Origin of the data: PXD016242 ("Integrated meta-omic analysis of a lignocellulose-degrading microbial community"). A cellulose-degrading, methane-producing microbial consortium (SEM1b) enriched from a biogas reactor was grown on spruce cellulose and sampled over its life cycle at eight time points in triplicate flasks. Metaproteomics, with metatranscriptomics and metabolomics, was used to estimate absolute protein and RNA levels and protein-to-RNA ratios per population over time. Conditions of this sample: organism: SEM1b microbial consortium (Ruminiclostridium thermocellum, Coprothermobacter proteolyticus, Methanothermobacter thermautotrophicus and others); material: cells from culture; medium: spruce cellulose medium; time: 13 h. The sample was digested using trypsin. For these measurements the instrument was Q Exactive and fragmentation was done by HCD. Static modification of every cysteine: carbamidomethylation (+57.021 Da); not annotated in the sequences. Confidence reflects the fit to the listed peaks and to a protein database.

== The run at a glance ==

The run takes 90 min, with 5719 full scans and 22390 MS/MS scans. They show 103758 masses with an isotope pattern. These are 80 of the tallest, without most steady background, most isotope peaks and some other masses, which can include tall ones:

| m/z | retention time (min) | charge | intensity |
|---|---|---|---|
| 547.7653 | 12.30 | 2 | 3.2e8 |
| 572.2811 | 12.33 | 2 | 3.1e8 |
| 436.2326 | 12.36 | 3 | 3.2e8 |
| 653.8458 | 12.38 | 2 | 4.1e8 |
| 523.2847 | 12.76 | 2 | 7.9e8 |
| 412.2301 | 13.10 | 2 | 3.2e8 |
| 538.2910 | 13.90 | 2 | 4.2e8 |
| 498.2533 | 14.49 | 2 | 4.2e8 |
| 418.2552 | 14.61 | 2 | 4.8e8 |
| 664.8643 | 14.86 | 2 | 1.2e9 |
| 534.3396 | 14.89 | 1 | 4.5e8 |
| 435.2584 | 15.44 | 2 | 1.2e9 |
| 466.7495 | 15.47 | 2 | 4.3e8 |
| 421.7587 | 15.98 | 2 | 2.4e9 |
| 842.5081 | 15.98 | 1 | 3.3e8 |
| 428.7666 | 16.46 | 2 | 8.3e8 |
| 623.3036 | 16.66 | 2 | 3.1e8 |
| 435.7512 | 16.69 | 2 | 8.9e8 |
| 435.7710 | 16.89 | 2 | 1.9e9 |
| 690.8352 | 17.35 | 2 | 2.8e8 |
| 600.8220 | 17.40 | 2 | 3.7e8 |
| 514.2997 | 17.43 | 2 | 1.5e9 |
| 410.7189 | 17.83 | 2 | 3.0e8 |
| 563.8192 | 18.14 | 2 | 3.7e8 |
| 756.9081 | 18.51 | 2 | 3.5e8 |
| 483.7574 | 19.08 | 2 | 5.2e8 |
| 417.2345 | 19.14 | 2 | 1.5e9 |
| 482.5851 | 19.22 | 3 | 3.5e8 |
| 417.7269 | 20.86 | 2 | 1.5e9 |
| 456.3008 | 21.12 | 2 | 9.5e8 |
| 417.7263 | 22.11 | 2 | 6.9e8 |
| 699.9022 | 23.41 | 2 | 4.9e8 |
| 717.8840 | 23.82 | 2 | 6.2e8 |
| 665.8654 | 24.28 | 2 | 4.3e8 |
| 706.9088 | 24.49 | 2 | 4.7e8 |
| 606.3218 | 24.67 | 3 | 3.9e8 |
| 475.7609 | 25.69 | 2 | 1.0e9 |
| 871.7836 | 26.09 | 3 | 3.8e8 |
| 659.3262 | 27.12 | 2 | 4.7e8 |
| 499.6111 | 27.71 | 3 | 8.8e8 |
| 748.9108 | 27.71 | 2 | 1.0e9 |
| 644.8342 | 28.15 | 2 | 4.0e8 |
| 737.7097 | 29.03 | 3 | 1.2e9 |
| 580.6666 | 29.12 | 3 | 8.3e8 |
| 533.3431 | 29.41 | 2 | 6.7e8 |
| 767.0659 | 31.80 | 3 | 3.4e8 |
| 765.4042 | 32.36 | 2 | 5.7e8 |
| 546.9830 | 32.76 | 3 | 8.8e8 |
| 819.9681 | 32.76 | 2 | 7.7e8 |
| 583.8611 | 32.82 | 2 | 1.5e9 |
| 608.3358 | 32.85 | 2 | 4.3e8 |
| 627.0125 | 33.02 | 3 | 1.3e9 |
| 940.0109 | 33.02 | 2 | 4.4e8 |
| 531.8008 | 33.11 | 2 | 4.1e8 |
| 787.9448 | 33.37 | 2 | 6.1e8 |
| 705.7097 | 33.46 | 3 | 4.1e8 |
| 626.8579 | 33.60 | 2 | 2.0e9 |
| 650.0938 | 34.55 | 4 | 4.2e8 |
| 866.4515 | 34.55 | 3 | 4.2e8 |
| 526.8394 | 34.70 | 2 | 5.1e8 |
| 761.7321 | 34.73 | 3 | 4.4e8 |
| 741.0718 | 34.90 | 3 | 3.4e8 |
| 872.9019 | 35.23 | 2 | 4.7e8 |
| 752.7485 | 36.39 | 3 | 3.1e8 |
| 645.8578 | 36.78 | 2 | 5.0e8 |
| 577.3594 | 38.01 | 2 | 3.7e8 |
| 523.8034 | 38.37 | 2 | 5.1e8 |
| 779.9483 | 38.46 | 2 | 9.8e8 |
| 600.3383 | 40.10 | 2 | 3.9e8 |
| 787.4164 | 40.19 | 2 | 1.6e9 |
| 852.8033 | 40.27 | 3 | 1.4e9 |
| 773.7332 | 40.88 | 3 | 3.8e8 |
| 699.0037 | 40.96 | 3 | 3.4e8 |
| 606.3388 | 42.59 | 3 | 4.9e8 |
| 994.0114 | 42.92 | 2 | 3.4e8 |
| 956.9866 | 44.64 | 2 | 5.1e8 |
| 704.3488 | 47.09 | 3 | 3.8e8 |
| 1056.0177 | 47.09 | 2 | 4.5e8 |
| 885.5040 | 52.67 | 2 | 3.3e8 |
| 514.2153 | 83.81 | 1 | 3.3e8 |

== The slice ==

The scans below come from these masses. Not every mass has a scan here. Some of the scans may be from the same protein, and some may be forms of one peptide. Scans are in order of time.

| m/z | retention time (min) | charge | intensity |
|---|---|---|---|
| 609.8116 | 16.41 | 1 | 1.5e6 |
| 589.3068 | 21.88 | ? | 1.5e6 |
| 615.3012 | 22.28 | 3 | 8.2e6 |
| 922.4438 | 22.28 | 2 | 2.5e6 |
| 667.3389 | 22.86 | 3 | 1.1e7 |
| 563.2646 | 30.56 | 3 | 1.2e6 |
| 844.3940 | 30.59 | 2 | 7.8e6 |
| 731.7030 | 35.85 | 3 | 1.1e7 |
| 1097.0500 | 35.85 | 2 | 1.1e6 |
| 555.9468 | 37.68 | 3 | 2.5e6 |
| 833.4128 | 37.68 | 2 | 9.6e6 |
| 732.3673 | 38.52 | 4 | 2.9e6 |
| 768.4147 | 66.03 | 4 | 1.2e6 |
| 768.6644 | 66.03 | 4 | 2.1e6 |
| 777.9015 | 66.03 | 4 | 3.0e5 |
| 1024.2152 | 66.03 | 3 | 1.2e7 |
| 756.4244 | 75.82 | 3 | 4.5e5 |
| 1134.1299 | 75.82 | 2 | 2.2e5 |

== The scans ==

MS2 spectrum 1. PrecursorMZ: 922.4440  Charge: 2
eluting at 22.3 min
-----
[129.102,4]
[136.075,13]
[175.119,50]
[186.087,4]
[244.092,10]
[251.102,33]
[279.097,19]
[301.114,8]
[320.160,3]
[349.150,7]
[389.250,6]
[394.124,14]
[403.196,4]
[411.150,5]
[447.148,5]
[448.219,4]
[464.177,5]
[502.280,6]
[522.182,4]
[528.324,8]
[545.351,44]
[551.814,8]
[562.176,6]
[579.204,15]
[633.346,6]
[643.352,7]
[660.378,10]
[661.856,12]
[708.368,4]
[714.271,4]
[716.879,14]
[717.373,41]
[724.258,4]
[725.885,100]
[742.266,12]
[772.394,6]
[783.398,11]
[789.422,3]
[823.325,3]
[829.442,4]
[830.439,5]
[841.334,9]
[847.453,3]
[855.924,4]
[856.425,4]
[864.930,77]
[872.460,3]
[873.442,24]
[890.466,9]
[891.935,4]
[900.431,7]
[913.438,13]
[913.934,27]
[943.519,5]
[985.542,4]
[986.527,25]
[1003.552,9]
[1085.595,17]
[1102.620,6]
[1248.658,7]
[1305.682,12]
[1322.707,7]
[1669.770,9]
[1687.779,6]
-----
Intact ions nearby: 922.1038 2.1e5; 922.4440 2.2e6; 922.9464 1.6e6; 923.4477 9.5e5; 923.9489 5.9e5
Marked peaks: 136.075 immonium Y | 175.119 y1 | 186.087 internal QG | 244.092 internal DQ | 251.102 a2 | 279.097 b2 | 301.114 internal DQG | 320.160 internal GYV | 349.150 internal QGY | 394.124 b3 | 448.219 internal QGYV | 464.177 internal YDQG | 502.280 y8(2+) | 522.182 b4 | 528.324 y4-NH3 | 545.351 y4 | 551.814 y9(2+) | 562.176 b5-NH3 | 579.204 b5 | 633.346 y10(2+) | 643.352 y5-NH3 | 660.378 y5 | 661.856 y11(2+) | 714.271 a6 | 716.879 y12-H2O(2+) | 717.373 y12-NH3(2+) | 724.258 b6-H2O | 725.885 y12(2+) | 742.266 b6 | 772.394 y6-NH3 | 783.398 y13(2+) | 789.422 y6 | 823.325 b7-H2O | 841.334 b7 | 855.924 y14-H2O(2+) | 856.425 y14-NH3(2+) | 864.930 y14(2+) | 872.460 y7-H2O | 873.442 y7-NH3 | 890.466 y7 | 913.438 precursor-H2O(2+) | 913.934 precursor-NH3(2+) | 985.542 y8-H2O | 986.527 y8-NH3 | 1003.552 y8 | 1085.595 y9-NH3 | 1102.620 y9 | 1248.658 y10-NH3 | 1305.682 y11-NH3 | 1322.707 y11 | 1669.770 b14
Candidates, best first:
- DYDQGYVITEDTIRR: 99%
From: N(4)-bis(aminopropyl)spermidine synthase (bpsA, B5Y8E1, Coprothermobacter proteolyticus)

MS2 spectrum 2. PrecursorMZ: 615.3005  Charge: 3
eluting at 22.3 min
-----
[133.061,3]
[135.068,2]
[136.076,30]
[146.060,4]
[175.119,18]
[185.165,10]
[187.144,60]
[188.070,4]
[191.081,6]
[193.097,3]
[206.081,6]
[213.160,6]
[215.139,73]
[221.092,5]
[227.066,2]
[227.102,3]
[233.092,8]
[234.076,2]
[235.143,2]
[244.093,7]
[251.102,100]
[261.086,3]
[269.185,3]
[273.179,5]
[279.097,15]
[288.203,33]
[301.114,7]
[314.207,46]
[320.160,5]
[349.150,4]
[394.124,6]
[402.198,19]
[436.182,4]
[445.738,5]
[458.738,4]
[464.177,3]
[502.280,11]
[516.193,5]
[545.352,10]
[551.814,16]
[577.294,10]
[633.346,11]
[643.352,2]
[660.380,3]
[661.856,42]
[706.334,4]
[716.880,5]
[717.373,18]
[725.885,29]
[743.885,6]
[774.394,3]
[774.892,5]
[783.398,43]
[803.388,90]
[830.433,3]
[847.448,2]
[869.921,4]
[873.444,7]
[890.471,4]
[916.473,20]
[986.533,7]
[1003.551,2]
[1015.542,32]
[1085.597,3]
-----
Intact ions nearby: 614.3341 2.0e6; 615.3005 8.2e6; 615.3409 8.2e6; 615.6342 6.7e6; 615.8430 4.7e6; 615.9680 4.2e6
The same neutral mass as scan 1, at another charge and at about the same time. Shared peaks include scan 1's y7, y8, y8(2+), y9(2+), y10(2+), y11(2+), y12(2+) and y13(2+).
Marked peaks: 136.076 immonium Y | 175.119 y1 | 185.165 internal VI-CO | 187.144 internal IT-CO | 193.097 internal GY-CO | 213.160 internal VI | 215.139 internal IT | 221.092 internal GY | 244.093 internal DQ | 251.102 a2 | 261.086 b2-H2O | 273.179 y4(2+) | 279.097 b2 | 301.114 internal DQG | 314.207 internal VIT | 320.160 internal GYV | 349.150 internal QGY | 394.124 b3 | 445.738 y7(2+) | 464.177 internal YDQG | 502.280 y8(2+) | 545.352 y4 | 551.814 y9(2+) | 633.346 y10(2+) | 643.352 y5-NH3 | 660.380 y5 | 661.856 y11(2+) | 716.880 y12-H2O(2+) | 717.373 y12-NH3(2+) | 725.885 y12(2+) | 774.394 y13-H2O(2+) | 774.892 y13-NH3(2+) | 783.398 y13(2+) | 873.444 y7-NH3 | 890.471 y7 | 986.533 y8-NH3 | 1003.551 y8 | 1085.597 y9-NH3
Candidates, best first:
- DYDQGYVITEDTIRR: 99%
From: N(4)-bis(aminopropyl)spermidine synthase (bpsA, B5Y8E1, Coprothermobacter proteolyticus)

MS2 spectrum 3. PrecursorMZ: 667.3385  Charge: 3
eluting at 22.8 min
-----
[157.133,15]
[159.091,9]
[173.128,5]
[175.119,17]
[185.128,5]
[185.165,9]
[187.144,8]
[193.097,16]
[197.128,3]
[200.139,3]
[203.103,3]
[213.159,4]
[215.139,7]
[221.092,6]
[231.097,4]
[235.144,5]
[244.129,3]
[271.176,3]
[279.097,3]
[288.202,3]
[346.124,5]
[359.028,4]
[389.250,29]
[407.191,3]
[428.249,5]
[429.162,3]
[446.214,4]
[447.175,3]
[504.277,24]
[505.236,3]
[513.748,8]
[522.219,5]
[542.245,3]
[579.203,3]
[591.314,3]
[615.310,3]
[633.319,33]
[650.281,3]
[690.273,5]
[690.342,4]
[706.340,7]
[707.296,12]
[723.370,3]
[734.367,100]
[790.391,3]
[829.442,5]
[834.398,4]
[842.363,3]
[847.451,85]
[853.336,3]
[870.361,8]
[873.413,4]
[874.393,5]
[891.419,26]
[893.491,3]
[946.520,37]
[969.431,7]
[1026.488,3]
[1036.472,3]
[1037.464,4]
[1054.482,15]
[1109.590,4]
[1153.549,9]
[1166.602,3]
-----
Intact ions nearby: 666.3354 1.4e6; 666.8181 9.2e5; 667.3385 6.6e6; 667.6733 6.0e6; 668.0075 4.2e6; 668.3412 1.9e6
Marked peaks: 157.133 a2 | 175.119 y1 | 185.128 b2 | 185.165 internal VI-CO | 187.144 internal IT-CO | 193.097 internal GY-CO | 197.128 internal IT-H2O | 203.103 internal TE-CO | 213.159 internal VI | 215.139 internal IT | 221.092 internal GY | 231.097 internal TE | 244.129 y4-NH3(2+) | 271.176 y2-NH3 | 279.097 internal DY | 288.202 y2 | 346.124 internal TED | 389.250 y3 | 407.191 internal KDY | 428.249 b4 | 446.214 b8(2+) | 447.175 internal TEDT | 504.277 y4 | 522.219 internal KDYD | 591.314 b5 | 615.310 y5-H2O | 633.319 y5 | 706.340 b6 | 734.367 y6 | 829.442 y7-H2O | 834.398 b7 | 847.451 y7 | 873.413 b8-H2O | 874.393 b8-NH3 | 891.419 b8 | 946.520 y8 | 1026.488 a9 | 1036.472 b9-H2O | 1037.464 b9-NH3 | 1054.482 b9 | 1109.590 y9 | 1153.549 b10 | 1166.602 y10
Candidates, best first:
- AIKDYDQGYVITEDTIR: 99%
From: N(4)-bis(aminopropyl)spermidine synthase (bpsA, B5Y8E1, Coprothermobacter proteolyticus)

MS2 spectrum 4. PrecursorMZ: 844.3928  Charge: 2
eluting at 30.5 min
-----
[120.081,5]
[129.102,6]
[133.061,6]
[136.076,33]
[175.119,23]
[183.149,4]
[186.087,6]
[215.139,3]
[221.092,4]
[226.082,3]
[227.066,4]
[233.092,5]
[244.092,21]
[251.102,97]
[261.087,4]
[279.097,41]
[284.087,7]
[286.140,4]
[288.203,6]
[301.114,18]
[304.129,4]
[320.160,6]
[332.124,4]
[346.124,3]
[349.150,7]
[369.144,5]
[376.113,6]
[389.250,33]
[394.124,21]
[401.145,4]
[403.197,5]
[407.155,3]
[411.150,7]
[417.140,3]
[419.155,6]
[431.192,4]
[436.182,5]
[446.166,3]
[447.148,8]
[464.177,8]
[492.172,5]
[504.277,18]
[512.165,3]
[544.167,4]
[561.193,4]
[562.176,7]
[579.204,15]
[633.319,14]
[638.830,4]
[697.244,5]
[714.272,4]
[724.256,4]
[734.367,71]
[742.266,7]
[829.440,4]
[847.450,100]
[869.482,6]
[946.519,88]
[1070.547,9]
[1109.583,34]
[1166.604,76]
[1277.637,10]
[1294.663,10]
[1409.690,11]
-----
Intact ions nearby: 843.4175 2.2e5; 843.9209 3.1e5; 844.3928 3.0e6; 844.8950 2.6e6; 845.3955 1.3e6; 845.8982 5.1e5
Relative to scan 1, the neutral mass is about 156.10 Da lighter. The peaks in common include scan 1's b2, b3, b5, b6 and y1. Moved by the same mass: that scan's y4 to 389.250 (y3 here), y5 to 504.277 (y4 here), y6 to 633.319 (y5 here), y7 to 734.367 (y6 here), y8 to 847.450 (y7 here).
Marked peaks: 136.076 immonium Y | 175.119 y1 | 186.087 internal QG | 215.139 internal IT | 221.092 internal GY | 244.092 internal DQ | 251.102 a2 | 261.087 b2-H2O | 279.097 b2 | 288.203 y2 | 301.114 internal DQG | 320.160 internal GYV | 346.124 internal TED | 349.150 internal QGY | 376.113 b3-H2O | 389.250 y3 | 394.124 b3 | 407.155 internal YDQ | 464.177 internal YDQG | 504.277 y4 | 561.193 b5-H2O | 562.176 b5-NH3 | 579.204 b5 | 633.319 y5 | 638.830 y11-H2O(2+) | 714.272 a6 | 724.256 b6-H2O | 734.367 y6 | 742.266 b6 | 829.440 y7-H2O | 847.450 y7 | 946.519 y8 | 1109.583 y9 | 1166.604 y10 | 1277.637 y11-NH3 | 1294.663 y11 | 1409.690 y12
Candidates, best first:
- DYDQGYVITEDTIR: 99%
From: N(4)-bis(aminopropyl)spermidine synthase (bpsA, B5Y8E1, Coprothermobacter proteolyticus)

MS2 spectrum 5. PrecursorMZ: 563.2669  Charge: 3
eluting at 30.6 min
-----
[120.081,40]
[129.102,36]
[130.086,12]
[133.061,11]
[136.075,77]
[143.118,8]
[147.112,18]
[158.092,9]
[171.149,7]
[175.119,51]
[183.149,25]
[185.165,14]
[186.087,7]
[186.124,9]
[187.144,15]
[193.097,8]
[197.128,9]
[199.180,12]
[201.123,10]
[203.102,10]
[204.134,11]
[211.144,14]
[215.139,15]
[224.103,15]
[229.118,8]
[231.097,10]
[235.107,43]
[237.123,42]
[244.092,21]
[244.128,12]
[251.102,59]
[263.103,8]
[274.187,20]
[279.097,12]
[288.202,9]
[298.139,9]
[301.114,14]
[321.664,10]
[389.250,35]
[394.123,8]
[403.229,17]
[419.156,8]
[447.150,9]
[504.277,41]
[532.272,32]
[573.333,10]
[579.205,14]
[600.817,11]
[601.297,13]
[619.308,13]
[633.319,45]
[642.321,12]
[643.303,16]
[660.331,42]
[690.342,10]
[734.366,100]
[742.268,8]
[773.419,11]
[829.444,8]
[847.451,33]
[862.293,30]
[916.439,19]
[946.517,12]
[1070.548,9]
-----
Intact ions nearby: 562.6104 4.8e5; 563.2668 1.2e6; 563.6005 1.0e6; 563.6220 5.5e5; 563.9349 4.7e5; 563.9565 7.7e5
The same neutral mass as scan 4, at another charge and at about the same time. The peaks in common include scan 4's y1, y2, y3, y4, y5, y6, y7 and y8.
Marked peaks: 136.075 immonium Y | 158.092 y1-NH3 | 175.119 y1 | 186.087 internal QG | 186.124 y3-H2O(2+) | 187.144 internal IT-CO | 197.128 internal IT-H2O | 203.102 internal TE-CO | 215.139 internal IT | 231.097 internal TE | 244.092 internal DQ | 244.128 y4-NH3(2+) | 251.102 a2 | 279.097 b2 | 288.202 y2 | 301.114 internal DQG | 389.250 y3 | 394.123 b3 | 504.277 y4 | 579.205 b5 | 633.319 y5 | 734.366 y6 | 742.268 b6 | 829.444 y7-H2O | 847.451 y7 | 946.517 y8
Candidates, best first:
- DYDQGYVITEDTIR: 99%
From: N(4)-bis(aminopropyl)spermidine synthase (bpsA, B5Y8E1, Coprothermobacter proteolyticus)

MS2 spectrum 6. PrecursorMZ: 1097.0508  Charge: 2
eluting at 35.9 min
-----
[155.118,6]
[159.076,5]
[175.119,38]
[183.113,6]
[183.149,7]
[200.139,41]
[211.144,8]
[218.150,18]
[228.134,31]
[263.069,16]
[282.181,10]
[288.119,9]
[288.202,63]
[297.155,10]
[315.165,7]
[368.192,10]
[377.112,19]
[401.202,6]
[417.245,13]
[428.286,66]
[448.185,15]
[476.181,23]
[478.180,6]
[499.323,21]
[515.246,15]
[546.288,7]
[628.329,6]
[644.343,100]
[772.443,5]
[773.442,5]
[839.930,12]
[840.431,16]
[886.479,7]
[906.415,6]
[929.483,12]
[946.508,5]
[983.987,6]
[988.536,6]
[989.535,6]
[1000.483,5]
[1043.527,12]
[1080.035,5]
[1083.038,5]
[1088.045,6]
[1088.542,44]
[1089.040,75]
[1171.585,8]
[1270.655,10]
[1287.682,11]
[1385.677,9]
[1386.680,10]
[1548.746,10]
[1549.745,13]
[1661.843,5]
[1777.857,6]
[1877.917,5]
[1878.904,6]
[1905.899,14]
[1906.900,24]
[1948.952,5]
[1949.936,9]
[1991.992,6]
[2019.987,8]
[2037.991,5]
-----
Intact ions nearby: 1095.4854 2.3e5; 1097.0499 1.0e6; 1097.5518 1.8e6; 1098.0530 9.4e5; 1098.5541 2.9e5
Marked peaks: 159.076 internal SA | 175.119 y1 | 200.139 a2 | 228.134 b2 | 288.119 internal SAE | 288.202 y2 | 297.155 b3-H2O | 315.165 b3 | 368.192 b4-H2O | 401.202 internal ISAE | 417.245 y3 | 515.246 b5 | 546.288 y4 | 628.329 b6 | 644.343 y10(2+) | 839.930 y13(2+) | 840.431 y13(2+)+i | 906.415 b8 | 929.483 y7-NH3 | 946.508 y7 | 1043.527 y8-NH3 | 1088.045 precursor-H2O(2+) | 1088.542 precursor-NH3(2+) | 1089.040 precursor-NH3(2+)+i | 1171.585 y9-NH3 | 1270.655 y10-NH3 | 1287.682 y10 | 1385.677 y11-NH3 | 1386.680 y11-NH3+i | 1548.746 y12-NH3 | 1549.745 y12-NH3+i | 1905.899 b16 | 1906.900 b16+i | 1948.952 y16-NH3
Candidates, best first:
- NISAELYDVQNPFREELR: 99%
From: N(4)-bis(aminopropyl)spermidine synthase (bpsA, B5Y8E1, Coprothermobacter proteolyticus)

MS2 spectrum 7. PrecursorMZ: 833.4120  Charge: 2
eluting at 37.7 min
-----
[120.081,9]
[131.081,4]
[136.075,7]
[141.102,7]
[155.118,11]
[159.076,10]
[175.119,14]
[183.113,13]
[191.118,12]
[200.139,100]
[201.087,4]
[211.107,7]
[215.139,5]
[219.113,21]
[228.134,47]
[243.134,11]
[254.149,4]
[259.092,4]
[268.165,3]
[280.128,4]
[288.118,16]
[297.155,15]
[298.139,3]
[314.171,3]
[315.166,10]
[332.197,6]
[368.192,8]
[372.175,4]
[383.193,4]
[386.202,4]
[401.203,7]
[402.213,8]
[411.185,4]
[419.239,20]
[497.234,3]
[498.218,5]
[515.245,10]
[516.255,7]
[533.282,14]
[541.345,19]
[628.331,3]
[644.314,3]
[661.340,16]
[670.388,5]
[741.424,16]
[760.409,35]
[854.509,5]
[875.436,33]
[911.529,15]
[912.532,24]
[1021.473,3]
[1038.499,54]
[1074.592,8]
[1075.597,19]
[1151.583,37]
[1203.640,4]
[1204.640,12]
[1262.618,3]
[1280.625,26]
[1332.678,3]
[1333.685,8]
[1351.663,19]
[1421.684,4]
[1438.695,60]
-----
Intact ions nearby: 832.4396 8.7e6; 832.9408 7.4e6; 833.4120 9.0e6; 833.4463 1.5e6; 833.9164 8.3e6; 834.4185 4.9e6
Relative to scan 6, this peptide measures about 527.28 Da lighter. The peaks in common include scan 6's b2, b3, b5, b6 and y1. Moved by the same mass: that scan's y7 to 419.239 (y3 here), y10 to 760.409 (y6 here).
Marked peaks: 120.081 immonium F | 131.081 internal SA-CO | 136.075 immonium Y | 159.076 internal SA | 175.119 y1 | 200.139 a2 | 201.087 internal AE | 211.107 b2-NH3 | 215.139 internal EL-CO | 228.134 b2 | 243.134 internal EL | 288.118 internal SAE | 297.155 b3-H2O | 298.139 b3-NH3 | 314.171 internal AEL | 315.166 b3 | 368.192 b4-H2O | 386.202 b4 | 401.203 internal ISAE | 402.213 y3-NH3 | 419.239 y3 | 497.234 b5-H2O | 498.218 b5-NH3 | 515.245 b5 | 516.255 y4-NH3 | 533.282 y4 | 628.331 b6 | 644.314 y5-NH3 | 661.340 y5 | 760.409 y6 | 875.436 y7 | 1021.473 y8-NH3 | 1038.499 y8 | 1151.583 y9 | 1262.618 y10-H2O | 1280.625 y10 | 1351.663 y11 | 1438.695 y12
Candidates, best first:
- NISAELYDVQNPFR: 99%
From: N(4)-bis(aminopropyl)spermidine synthase (bpsA, B5Y8E1, Coprothermobacter proteolyticus)
Looks chimeric with: AFLEEYGIAEPAVVR [z=2] - 219.113 b2 | 332.197 b3 | 541.345 y5 | 670.388 y6 | 741.424 y7 | 854.509 y8 | 911.529 y9 | 1074.592 y10 | 1203.640 y11 | 1332.678 y12

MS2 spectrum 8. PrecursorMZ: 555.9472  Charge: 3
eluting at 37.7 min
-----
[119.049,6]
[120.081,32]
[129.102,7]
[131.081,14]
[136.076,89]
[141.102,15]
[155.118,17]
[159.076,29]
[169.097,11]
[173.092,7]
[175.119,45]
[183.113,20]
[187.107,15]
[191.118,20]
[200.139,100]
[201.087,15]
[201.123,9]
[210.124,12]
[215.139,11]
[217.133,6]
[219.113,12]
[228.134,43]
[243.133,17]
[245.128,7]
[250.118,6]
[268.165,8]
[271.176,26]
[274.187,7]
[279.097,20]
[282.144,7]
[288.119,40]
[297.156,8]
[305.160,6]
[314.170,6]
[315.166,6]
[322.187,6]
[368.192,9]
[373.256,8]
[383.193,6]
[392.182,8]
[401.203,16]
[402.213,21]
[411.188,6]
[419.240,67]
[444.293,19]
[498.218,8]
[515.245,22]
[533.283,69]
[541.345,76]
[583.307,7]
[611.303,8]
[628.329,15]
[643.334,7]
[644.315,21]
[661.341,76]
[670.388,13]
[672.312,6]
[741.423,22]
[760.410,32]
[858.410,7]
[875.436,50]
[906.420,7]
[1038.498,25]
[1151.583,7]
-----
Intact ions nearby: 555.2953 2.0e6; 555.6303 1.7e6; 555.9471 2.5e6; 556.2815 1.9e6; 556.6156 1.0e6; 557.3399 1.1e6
Same neutral mass as scan 7, in a different charge state and at about the same time. Shared peaks include that scan's y1, y3, y4, y5, y6, y7, y8 and y9.
Marked peaks: 120.081 immonium F | 131.081 internal SA-CO | 136.076 immonium Y | 159.076 internal SA | 173.092 internal AE-CO | 175.119 y1 | 183.113 internal IS-H2O | 200.139 a2 | 201.087 internal AE | 201.123 internal IS | 210.124 y3(2+) | 215.139 internal EL-CO | 217.133 internal PF-CO | 228.134 b2 | 243.133 internal EL | 245.128 internal PF | 279.097 internal YD | 288.119 internal SAE | 297.156 b3-H2O | 305.160 y2-NH3 | 314.170 internal AEL | 315.166 b3 | 322.187 y2 | 368.192 b4-H2O | 392.182 internal LYD | 401.203 internal ISAE | 402.213 y3-NH3 | 419.240 y3 | 498.218 b5-NH3 | 515.245 b5 | 533.283 y4 | 611.303 b6-NH3 | 628.329 b6 | 644.315 y5-NH3 | 661.341 y5 | 760.410 y6 | 858.410 y7-NH3 | 875.436 y7 | 906.420 b8 | 1038.498 y8 | 1151.583 y9
Candidates, best first:
- NISAELYDVQNPFR: 99%
From: N(4)-bis(aminopropyl)spermidine synthase (bpsA, B5Y8E1, Coprothermobacter proteolyticus)
Looks chimeric with: AFLEEYGIAEPAVVR [z=3] - 219.113 b2 | 274.187 y2 | 373.256 y3 | 444.293 y4 | 541.345 y5 | 670.388 y6 | 741.423 y7

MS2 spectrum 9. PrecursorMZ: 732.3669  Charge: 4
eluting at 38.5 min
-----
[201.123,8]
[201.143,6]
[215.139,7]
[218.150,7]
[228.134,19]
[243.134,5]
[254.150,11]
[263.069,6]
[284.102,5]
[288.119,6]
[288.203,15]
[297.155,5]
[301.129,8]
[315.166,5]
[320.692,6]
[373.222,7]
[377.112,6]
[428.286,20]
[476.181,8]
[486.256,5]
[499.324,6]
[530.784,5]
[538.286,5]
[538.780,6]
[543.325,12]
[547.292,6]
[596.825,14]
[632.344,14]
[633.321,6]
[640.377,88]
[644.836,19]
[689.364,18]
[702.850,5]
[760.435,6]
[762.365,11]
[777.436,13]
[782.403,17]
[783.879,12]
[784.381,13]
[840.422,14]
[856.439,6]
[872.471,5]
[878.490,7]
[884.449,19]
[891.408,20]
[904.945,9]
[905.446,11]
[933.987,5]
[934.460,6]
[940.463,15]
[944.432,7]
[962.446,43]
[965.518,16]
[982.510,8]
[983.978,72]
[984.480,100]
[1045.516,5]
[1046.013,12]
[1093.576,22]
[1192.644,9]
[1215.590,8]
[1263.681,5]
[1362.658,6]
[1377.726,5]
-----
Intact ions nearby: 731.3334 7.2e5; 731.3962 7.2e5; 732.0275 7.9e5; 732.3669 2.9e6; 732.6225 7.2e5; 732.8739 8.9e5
Marked peaks: 288.119 b3 | 288.203 y2 | 530.784 y8(2+) | 644.836 y10(2+) | 783.879 y12(2+) | 784.381 y12(2+)+i | 840.422 y13(2+) | 904.945 y14(2+) | 905.446 y14(2+)+i | 940.463 y15(2+) | 983.978 y16(2+) | 984.480 y16(2+)+i
Candidates, best first:
- AESLGFKNISAELYDVQ[+0.9840]NPFREELR: 75%
- AESLGFKNISAELYDVQN[+0.9840]PFREELR: 10%
- something unlisted: 15%
From: N(4)-bis(aminopropyl)spermidine synthase (bpsA, B5Y8E1, Coprothermobacter proteolyticus)

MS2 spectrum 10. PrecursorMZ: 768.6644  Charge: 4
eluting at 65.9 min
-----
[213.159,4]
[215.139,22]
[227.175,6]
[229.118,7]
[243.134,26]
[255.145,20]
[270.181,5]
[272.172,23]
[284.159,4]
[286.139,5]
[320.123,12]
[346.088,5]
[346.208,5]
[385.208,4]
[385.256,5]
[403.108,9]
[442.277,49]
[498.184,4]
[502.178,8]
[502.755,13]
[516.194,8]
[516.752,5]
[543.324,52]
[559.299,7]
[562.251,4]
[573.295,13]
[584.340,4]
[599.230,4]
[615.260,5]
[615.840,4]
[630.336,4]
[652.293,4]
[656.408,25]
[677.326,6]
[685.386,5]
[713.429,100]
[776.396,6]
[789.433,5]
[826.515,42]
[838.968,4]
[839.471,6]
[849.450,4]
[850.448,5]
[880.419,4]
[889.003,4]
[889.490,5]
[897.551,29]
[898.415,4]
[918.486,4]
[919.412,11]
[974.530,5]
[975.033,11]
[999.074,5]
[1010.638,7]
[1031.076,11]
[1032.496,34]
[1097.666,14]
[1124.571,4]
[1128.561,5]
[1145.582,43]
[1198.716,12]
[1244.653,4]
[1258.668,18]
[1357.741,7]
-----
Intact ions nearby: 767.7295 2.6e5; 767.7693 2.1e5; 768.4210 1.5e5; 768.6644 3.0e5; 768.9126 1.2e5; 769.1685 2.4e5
Marked peaks: 213.159 internal IV | 215.139 internal LT | 227.175 internal IL | 229.118 internal DL | 243.134 internal LE | 255.145 y2-NH3 | 270.181 internal IVG | 272.172 y2 | 286.139 internal GDL | 320.123 b3 | 346.088 internal DDD | 385.208 internal IVGD | 385.256 y3 | 403.108 internal GDDD | 442.277 y4 | 516.752 b9(2+) | 543.324 y5 | 562.251 b5 | 573.295 b10(2+) | 656.408 y6 | 713.429 y7 | 826.515 y8 | 880.419 b16(2+) | 897.551 y9 | 919.412 b8 | 1010.638 y10 | 1032.496 b9 | 1097.666 y11 | 1128.561 b10-NH3 | 1145.582 b10 | 1198.716 y12 | 1258.668 b11 | 1357.741 b12
Candidates, best first:
- FGDLENKDILIVGDDDLTSLALGITGLPR as its M+1 isotope: 99%
From: N(4)-bis(aminopropyl)spermidine synthase (bpsA, B5Y8E1, Coprothermobacter proteolyticus)

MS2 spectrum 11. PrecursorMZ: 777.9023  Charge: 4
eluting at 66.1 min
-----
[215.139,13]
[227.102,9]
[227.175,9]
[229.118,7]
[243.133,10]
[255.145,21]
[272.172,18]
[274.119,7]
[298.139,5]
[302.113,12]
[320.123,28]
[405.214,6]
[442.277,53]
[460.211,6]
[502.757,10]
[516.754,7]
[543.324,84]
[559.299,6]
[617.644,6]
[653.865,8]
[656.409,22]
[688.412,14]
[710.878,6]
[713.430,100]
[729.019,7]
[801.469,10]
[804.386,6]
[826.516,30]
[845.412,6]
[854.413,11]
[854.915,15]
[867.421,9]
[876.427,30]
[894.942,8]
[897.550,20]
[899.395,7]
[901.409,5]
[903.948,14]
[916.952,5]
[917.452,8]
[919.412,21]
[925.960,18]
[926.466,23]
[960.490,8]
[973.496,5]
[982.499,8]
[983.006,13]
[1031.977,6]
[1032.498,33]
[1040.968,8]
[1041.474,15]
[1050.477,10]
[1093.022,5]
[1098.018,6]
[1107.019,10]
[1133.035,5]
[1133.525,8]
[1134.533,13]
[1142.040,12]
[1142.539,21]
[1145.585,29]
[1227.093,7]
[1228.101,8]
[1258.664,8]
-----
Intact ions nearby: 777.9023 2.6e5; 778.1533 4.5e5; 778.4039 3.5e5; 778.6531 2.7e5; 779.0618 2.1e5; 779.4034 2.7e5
Marked peaks: 215.139 internal LT | 227.175 internal IL | 229.118 internal DL | 243.133 internal LE | 255.145 y2-NH3 | 272.172 y2 | 302.113 b3-H2O | 320.123 b3 | 442.277 y4 | 460.211 b8(2+) | 516.754 b9(2+) | 543.324 y5 | 656.409 y6 | 713.430 y7 | 804.386 b7 | 826.516 y8 | 867.421 y17-H2O(2+) | 876.427 y17(2+) | 897.550 y9 | 899.395 b16(2+) | 901.409 b8-H2O | 916.952 y18-H2O(2+) | 917.452 y18-NH3(2+) | 919.412 b8 | 925.960 y18(2+) | 926.466 y18(2+)+i | 973.496 y19-H2O(2+) | 982.499 y19(2+) | 983.006 y19(2+)+i | 1032.498 b9 | 1040.968 b19-H2O(2+) | 1041.474 b19-NH3(2+) | 1098.018 b20-NH3(2+) | 1133.035 b21-H2O(2+) | 1133.525 b21-NH3(2+) | 1142.040 b21(2+) | 1142.539 b21(2+)+i | 1145.585 b10 | 1227.093 b23(2+) | 1258.664 b11
Candidates, best first:
- FGDLENKDILIVGDDDLTSLALGITGLPR with a potassium ion in place of a proton (+37.956 Da); the site is not settled: 90%
From: N(4)-bis(aminopropyl)spermidine synthase (bpsA, B5Y8E1, Coprothermobacter proteolyticus)

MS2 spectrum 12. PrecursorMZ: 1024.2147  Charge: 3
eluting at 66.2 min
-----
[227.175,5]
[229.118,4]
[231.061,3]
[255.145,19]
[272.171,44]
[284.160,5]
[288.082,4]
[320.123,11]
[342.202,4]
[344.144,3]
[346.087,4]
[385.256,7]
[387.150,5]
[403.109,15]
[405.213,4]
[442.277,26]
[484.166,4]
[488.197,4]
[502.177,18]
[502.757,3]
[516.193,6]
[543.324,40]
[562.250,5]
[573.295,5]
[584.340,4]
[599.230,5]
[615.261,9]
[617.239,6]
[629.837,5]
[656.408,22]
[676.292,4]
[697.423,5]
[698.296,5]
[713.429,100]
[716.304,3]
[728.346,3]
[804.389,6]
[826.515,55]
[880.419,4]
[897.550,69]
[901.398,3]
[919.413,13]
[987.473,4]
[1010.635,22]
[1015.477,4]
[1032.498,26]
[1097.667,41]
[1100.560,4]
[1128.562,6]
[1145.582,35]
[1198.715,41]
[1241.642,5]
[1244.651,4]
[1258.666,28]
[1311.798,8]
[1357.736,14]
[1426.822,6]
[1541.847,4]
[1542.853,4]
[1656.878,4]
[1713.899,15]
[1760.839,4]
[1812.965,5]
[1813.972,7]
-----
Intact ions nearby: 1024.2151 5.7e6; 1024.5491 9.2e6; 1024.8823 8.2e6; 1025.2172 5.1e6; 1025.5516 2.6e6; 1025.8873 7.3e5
Compared with scan 11, this peptide measures about 37.96 Da lighter. The peaks in common include scan 11's b11, y2, y4, y5, y6, y7, y8 and y9. Moved by the same mass, divided by the ion's charge: that scan's b16(2+) to 880.419.
Marked peaks: 227.175 internal IL | 229.118 internal DL | 231.061 internal DD | 255.145 y2-NH3 | 272.171 y2 | 288.082 internal GDD | 320.123 b3 | 342.202 internal DIL | 344.144 internal DDL | 346.087 internal DDD | 385.256 y3 | 387.150 internal VGDD | 403.109 internal GDDD | 442.277 y4 | 543.324 y5 | 562.250 b5 | 573.295 b10(2+) | 629.837 b11(2+) | 656.408 y6 | 676.292 b6 | 713.429 y7 | 804.389 b7 | 826.515 y8 | 880.419 b16(2+) | 897.550 y9 | 901.398 b8-H2O | 919.413 b8 | 1010.635 y10 | 1015.477 b9-NH3 | 1032.498 b9 | 1097.667 y11 | 1128.562 b10-NH3 | 1145.582 b10 | 1198.715 y12 | 1241.642 b11-NH3 | 1258.666 b11 | 1311.798 y13 | 1357.736 b12 | 1426.822 y14 | 1541.847 y15 | 1542.853 y15+i | 1656.878 y16 | 1713.899 y17 | 1812.965 y18 | 1813.972 y18+i
Candidates, best first:
- FGDLENKDILIVGDDDLTSLALGITGLPR: 99%
From: N(4)-bis(aminopropyl)spermidine synthase (bpsA, B5Y8E1, Coprothermobacter proteolyticus)

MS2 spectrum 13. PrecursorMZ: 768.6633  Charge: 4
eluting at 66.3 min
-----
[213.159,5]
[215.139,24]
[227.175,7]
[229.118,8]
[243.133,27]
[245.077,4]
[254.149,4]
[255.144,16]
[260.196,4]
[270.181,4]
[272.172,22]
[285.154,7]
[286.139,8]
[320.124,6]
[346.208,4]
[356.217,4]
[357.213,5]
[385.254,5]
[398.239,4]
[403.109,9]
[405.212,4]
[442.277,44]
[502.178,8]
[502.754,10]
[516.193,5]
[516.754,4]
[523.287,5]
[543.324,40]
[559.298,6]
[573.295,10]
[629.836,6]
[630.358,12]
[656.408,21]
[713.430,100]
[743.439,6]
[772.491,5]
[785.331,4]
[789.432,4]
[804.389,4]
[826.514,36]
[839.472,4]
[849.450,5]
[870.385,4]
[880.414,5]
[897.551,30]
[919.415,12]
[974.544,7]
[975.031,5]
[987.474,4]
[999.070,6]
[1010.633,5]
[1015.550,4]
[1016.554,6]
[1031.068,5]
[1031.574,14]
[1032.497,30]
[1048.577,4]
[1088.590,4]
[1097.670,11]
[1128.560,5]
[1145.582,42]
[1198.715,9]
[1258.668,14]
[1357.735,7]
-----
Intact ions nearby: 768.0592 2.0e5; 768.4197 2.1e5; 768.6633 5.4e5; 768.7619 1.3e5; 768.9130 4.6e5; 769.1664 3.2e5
Marked peaks: 213.159 internal IV | 215.139 internal LT | 227.175 internal IL | 229.118 internal DL | 243.133 internal LE | 255.144 y2-NH3 | 270.181 internal IVG | 272.172 y2 | 286.139 internal GDL | 320.124 b3 | 357.213 internal KDI | 385.254 y3 | 403.109 internal GDDD | 442.277 y4 | 516.754 b9(2+) | 543.324 y5 | 573.295 b10(2+) | 629.836 b11(2+) | 656.408 y6 | 713.430 y7 | 804.389 b7 | 826.514 y8 | 880.414 b16(2+) | 897.551 y9 | 919.415 b8 | 1010.633 y10 | 1032.497 b9 | 1097.670 y11 | 1128.560 b10-NH3 | 1145.582 b10 | 1198.715 y12 | 1258.668 b11 | 1357.735 b12
Candidates, best first:
- FGDLENKDILIVGDDDLTSLALGITGLPR as its M+1 isotope: 99%
From: N(4)-bis(aminopropyl)spermidine synthase (bpsA, B5Y8E1, Coprothermobacter proteolyticus)

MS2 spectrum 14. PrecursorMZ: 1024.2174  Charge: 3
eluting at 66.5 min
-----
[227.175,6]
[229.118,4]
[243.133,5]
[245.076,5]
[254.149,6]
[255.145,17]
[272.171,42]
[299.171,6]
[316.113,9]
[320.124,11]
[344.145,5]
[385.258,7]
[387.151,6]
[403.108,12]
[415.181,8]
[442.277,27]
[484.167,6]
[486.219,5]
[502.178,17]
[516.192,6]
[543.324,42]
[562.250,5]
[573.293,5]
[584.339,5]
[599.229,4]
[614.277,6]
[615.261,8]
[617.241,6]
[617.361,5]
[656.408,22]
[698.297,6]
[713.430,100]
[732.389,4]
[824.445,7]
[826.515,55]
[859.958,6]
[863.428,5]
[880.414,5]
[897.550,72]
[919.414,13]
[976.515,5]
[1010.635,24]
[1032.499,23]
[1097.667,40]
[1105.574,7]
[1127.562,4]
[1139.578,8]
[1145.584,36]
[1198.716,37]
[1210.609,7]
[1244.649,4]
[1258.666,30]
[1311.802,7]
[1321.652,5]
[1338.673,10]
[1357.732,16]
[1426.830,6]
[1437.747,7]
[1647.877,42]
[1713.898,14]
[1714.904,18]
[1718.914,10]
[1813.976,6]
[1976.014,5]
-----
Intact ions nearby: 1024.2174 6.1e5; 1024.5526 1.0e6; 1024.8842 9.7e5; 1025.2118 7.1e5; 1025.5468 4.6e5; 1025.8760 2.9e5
Same precursor as scan 12 and at about the same time. Recurring here: that scan's y8, y9, y10, y11, y12, y13, y14 and y17.
Marked peaks: 227.175 internal IL | 229.118 internal DL | 243.133 internal LE | 255.145 y2-NH3 | 272.171 y2 | 320.124 b3 | 344.145 internal DDL | 385.258 y3 | 387.151 internal VGDD | 403.108 internal GDDD | 415.181 internal GDLE | 442.277 y4 | 543.324 y5 | 562.250 b5 | 573.293 b10(2+) | 656.408 y6 | 713.430 y7 | 826.515 y8 | 880.414 b16(2+) | 897.550 y9 | 919.414 b8 | 1010.635 y10 | 1032.499 b9 | 1097.667 y11 | 1127.562 b10-H2O | 1145.584 b10 | 1198.716 y12 | 1258.666 b11 | 1311.802 y13 | 1357.732 b12 | 1426.830 y14 | 1713.898 y17 | 1714.904 y17+i
Candidates, best first:
- FGDLENKDILIVGDDDLTSLALGITGLPR: 99%
From: N(4)-bis(aminopropyl)spermidine synthase (bpsA, B5Y8E1, Coprothermobacter proteolyticus)

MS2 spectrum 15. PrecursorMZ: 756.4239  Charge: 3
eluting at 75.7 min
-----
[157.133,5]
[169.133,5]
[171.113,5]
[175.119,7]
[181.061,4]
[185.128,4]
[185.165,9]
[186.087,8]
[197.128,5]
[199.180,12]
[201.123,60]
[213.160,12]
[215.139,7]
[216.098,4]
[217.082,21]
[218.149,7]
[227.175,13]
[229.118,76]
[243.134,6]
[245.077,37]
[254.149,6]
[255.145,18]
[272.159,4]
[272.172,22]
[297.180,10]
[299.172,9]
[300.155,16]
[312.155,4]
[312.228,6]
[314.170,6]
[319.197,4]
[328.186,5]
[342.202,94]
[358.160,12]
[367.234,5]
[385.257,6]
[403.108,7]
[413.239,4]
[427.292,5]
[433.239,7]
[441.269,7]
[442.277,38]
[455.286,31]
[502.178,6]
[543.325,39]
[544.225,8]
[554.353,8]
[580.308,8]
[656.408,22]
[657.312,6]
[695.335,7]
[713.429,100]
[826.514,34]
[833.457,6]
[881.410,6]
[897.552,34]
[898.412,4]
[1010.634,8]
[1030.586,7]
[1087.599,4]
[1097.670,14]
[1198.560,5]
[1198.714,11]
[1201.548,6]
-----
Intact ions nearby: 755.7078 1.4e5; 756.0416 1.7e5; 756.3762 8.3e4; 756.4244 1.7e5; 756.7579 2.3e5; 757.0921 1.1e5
Relative to scan 12, the neutral mass is about 803.37 Da lighter. Shared peaks include that scan's y5, y6, y7, y8, y9, y10, y11 and y12. Shifted by that mass: scan 12's b10 to 342.202 (b3 here), b11 to 455.286 (b4 here), b12 to 554.353 (b5 here).
Marked peaks: 157.133 internal LA-CO | 171.113 internal LG | 175.119 y1 | 185.128 internal LA | 185.165 internal IV-CO | 197.128 internal LT-H2O | 199.180 internal IL-CO | 201.123 a2 | 213.160 internal IV | 215.139 internal LT | 227.175 internal IL | 229.118 b2 | 254.149 internal SLA-H2O | 255.145 y2-NH3 | 272.159 internal SLA | 272.172 y2 | 342.202 b3 | 385.257 y3 | 403.108 internal GDDD | 427.292 a4 | 442.277 y4 | 455.286 b4 | 543.325 y5 | 554.353 b5 | 656.408 y6 | 713.429 y7 | 826.514 y8 | 897.552 y9 | 1010.634 y10 | 1097.670 y11 | 1198.714 y12
Candidates, best first:
- DILIVGDDDLTSLALGITGLPR: 99%
From: N(4)-bis(aminopropyl)spermidine synthase (bpsA, B5Y8E1, Coprothermobacter proteolyticus)
Looks chimeric with: DEIADIIGQITTNWDFNTAK [z=3] - 218.149 y2 | 245.077 b2 | 319.197 y3 | 358.160 b3 | 433.239 y4 | 544.225 b5 | 580.308 y5 | 657.312 b6 | 695.335 y6 | 881.410 y7

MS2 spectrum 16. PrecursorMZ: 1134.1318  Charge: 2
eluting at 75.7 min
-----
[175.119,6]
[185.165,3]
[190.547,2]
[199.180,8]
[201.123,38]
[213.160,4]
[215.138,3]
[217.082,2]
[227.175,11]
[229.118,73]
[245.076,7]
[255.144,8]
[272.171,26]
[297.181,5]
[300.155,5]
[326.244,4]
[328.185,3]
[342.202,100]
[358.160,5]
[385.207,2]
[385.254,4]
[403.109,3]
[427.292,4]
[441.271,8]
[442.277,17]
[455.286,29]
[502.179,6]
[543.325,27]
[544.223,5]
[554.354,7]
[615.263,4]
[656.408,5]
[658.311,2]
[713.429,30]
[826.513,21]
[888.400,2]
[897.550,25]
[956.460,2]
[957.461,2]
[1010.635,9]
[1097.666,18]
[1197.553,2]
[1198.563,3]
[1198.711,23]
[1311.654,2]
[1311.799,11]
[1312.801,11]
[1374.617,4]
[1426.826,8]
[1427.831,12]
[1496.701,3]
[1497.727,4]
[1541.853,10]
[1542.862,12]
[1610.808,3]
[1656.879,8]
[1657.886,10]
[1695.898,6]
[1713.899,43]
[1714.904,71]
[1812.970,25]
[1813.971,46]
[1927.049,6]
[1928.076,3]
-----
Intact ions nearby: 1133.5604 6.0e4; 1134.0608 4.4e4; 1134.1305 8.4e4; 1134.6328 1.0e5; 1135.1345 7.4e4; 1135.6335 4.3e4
The same neutral mass as scan 15, in a different charge state and at about the same time. Recurring here: that scan's y5, y6, y7, y8, y9, y10, y11 and y12.
Marked peaks: 175.119 y1 | 185.165 internal IV-CO | 199.180 internal IL-CO | 201.123 a2 | 213.160 internal IV | 215.138 internal LT | 227.175 internal IL | 229.118 b2 | 255.144 y2-NH3 | 272.171 y2 | 326.244 internal LIV | 342.202 b3 | 385.207 internal IVGD | 385.254 y3 | 403.109 internal GDDD | 427.292 a4 | 442.277 y4 | 455.286 b4 | 543.325 y5 | 554.354 b5 | 656.408 y6 | 713.429 y7 | 826.513 y8 | 897.550 y9 | 956.460 b9 | 957.461 b9+i | 1010.635 y10 | 1097.666 y11 | 1198.711 y12 | 1311.799 y13 | 1312.801 y13+i | 1426.826 y14 | 1427.831 y14+i | 1541.853 y15 | 1542.862 y15+i | 1656.879 y16 | 1657.886 y16+i | 1695.898 y17-H2O | 1713.899 y17 | 1714.904 y17+i | 1812.970 y18 | 1813.971 y18+i
Candidates, best first:
- DILIVGDDDLTSLALGITGLPR: 99%
From: N(4)-bis(aminopropyl)spermidine synthase (bpsA, B5Y8E1, Coprothermobacter proteolyticus)

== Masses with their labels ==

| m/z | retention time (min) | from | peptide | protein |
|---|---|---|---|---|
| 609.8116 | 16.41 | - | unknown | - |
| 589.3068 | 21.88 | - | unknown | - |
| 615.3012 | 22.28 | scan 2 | DYDQGYVITEDTIRR | bpsA |
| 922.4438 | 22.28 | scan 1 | DYDQGYVITEDTIRR | bpsA |
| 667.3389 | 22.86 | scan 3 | AIKDYDQGYVITEDTIR | bpsA |
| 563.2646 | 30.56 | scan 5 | DYDQGYVITEDTIR | bpsA |
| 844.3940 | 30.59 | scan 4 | DYDQGYVITEDTIR | bpsA |
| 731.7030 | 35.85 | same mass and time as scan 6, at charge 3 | NISAELYDVQNPFREELR | bpsA |
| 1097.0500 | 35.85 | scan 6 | NISAELYDVQNPFREELR | bpsA |
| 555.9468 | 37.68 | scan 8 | NISAELYDVQNPFR | bpsA |
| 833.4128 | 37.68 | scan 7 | NISAELYDVQNPFR | bpsA |
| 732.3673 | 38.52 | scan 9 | AESLGFKNISAELYDVQ[+0.9840]NPFREELR (site uncertain) | bpsA |
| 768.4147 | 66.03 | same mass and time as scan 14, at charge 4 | FGDLENKDILIVGDDDLTSLALGITGLPR | bpsA |
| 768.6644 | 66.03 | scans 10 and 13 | FGDLENKDILIVGDDDLTSLALGITGLPR as its M+1 isotope | bpsA |
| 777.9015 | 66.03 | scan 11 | FGDLENKDILIVGDDDLTSLALGITGLPR + a potassium ion in place of a proton (+37.956 Da) (site open) | bpsA |
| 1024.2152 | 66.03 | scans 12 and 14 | FGDLENKDILIVGDDDLTSLALGITGLPR | bpsA |
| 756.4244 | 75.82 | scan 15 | DILIVGDDDLTSLALGITGLPR | bpsA |
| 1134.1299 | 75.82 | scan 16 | DILIVGDDDLTSLALGITGLPR | bpsA |

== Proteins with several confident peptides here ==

- Scans 1, 2, 3, 4, 5, 6, 7, 8, 9, 10, 11, 12, 13, 14, 15 and 16: 8 peptides of N(4)-bis(aminopropyl)spermidine synthase (bpsA, B5Y8E1, Coprothermobacter proteolyticus). These scans cover residues 107-124, 131-159 and 178-202 of its 344 residues.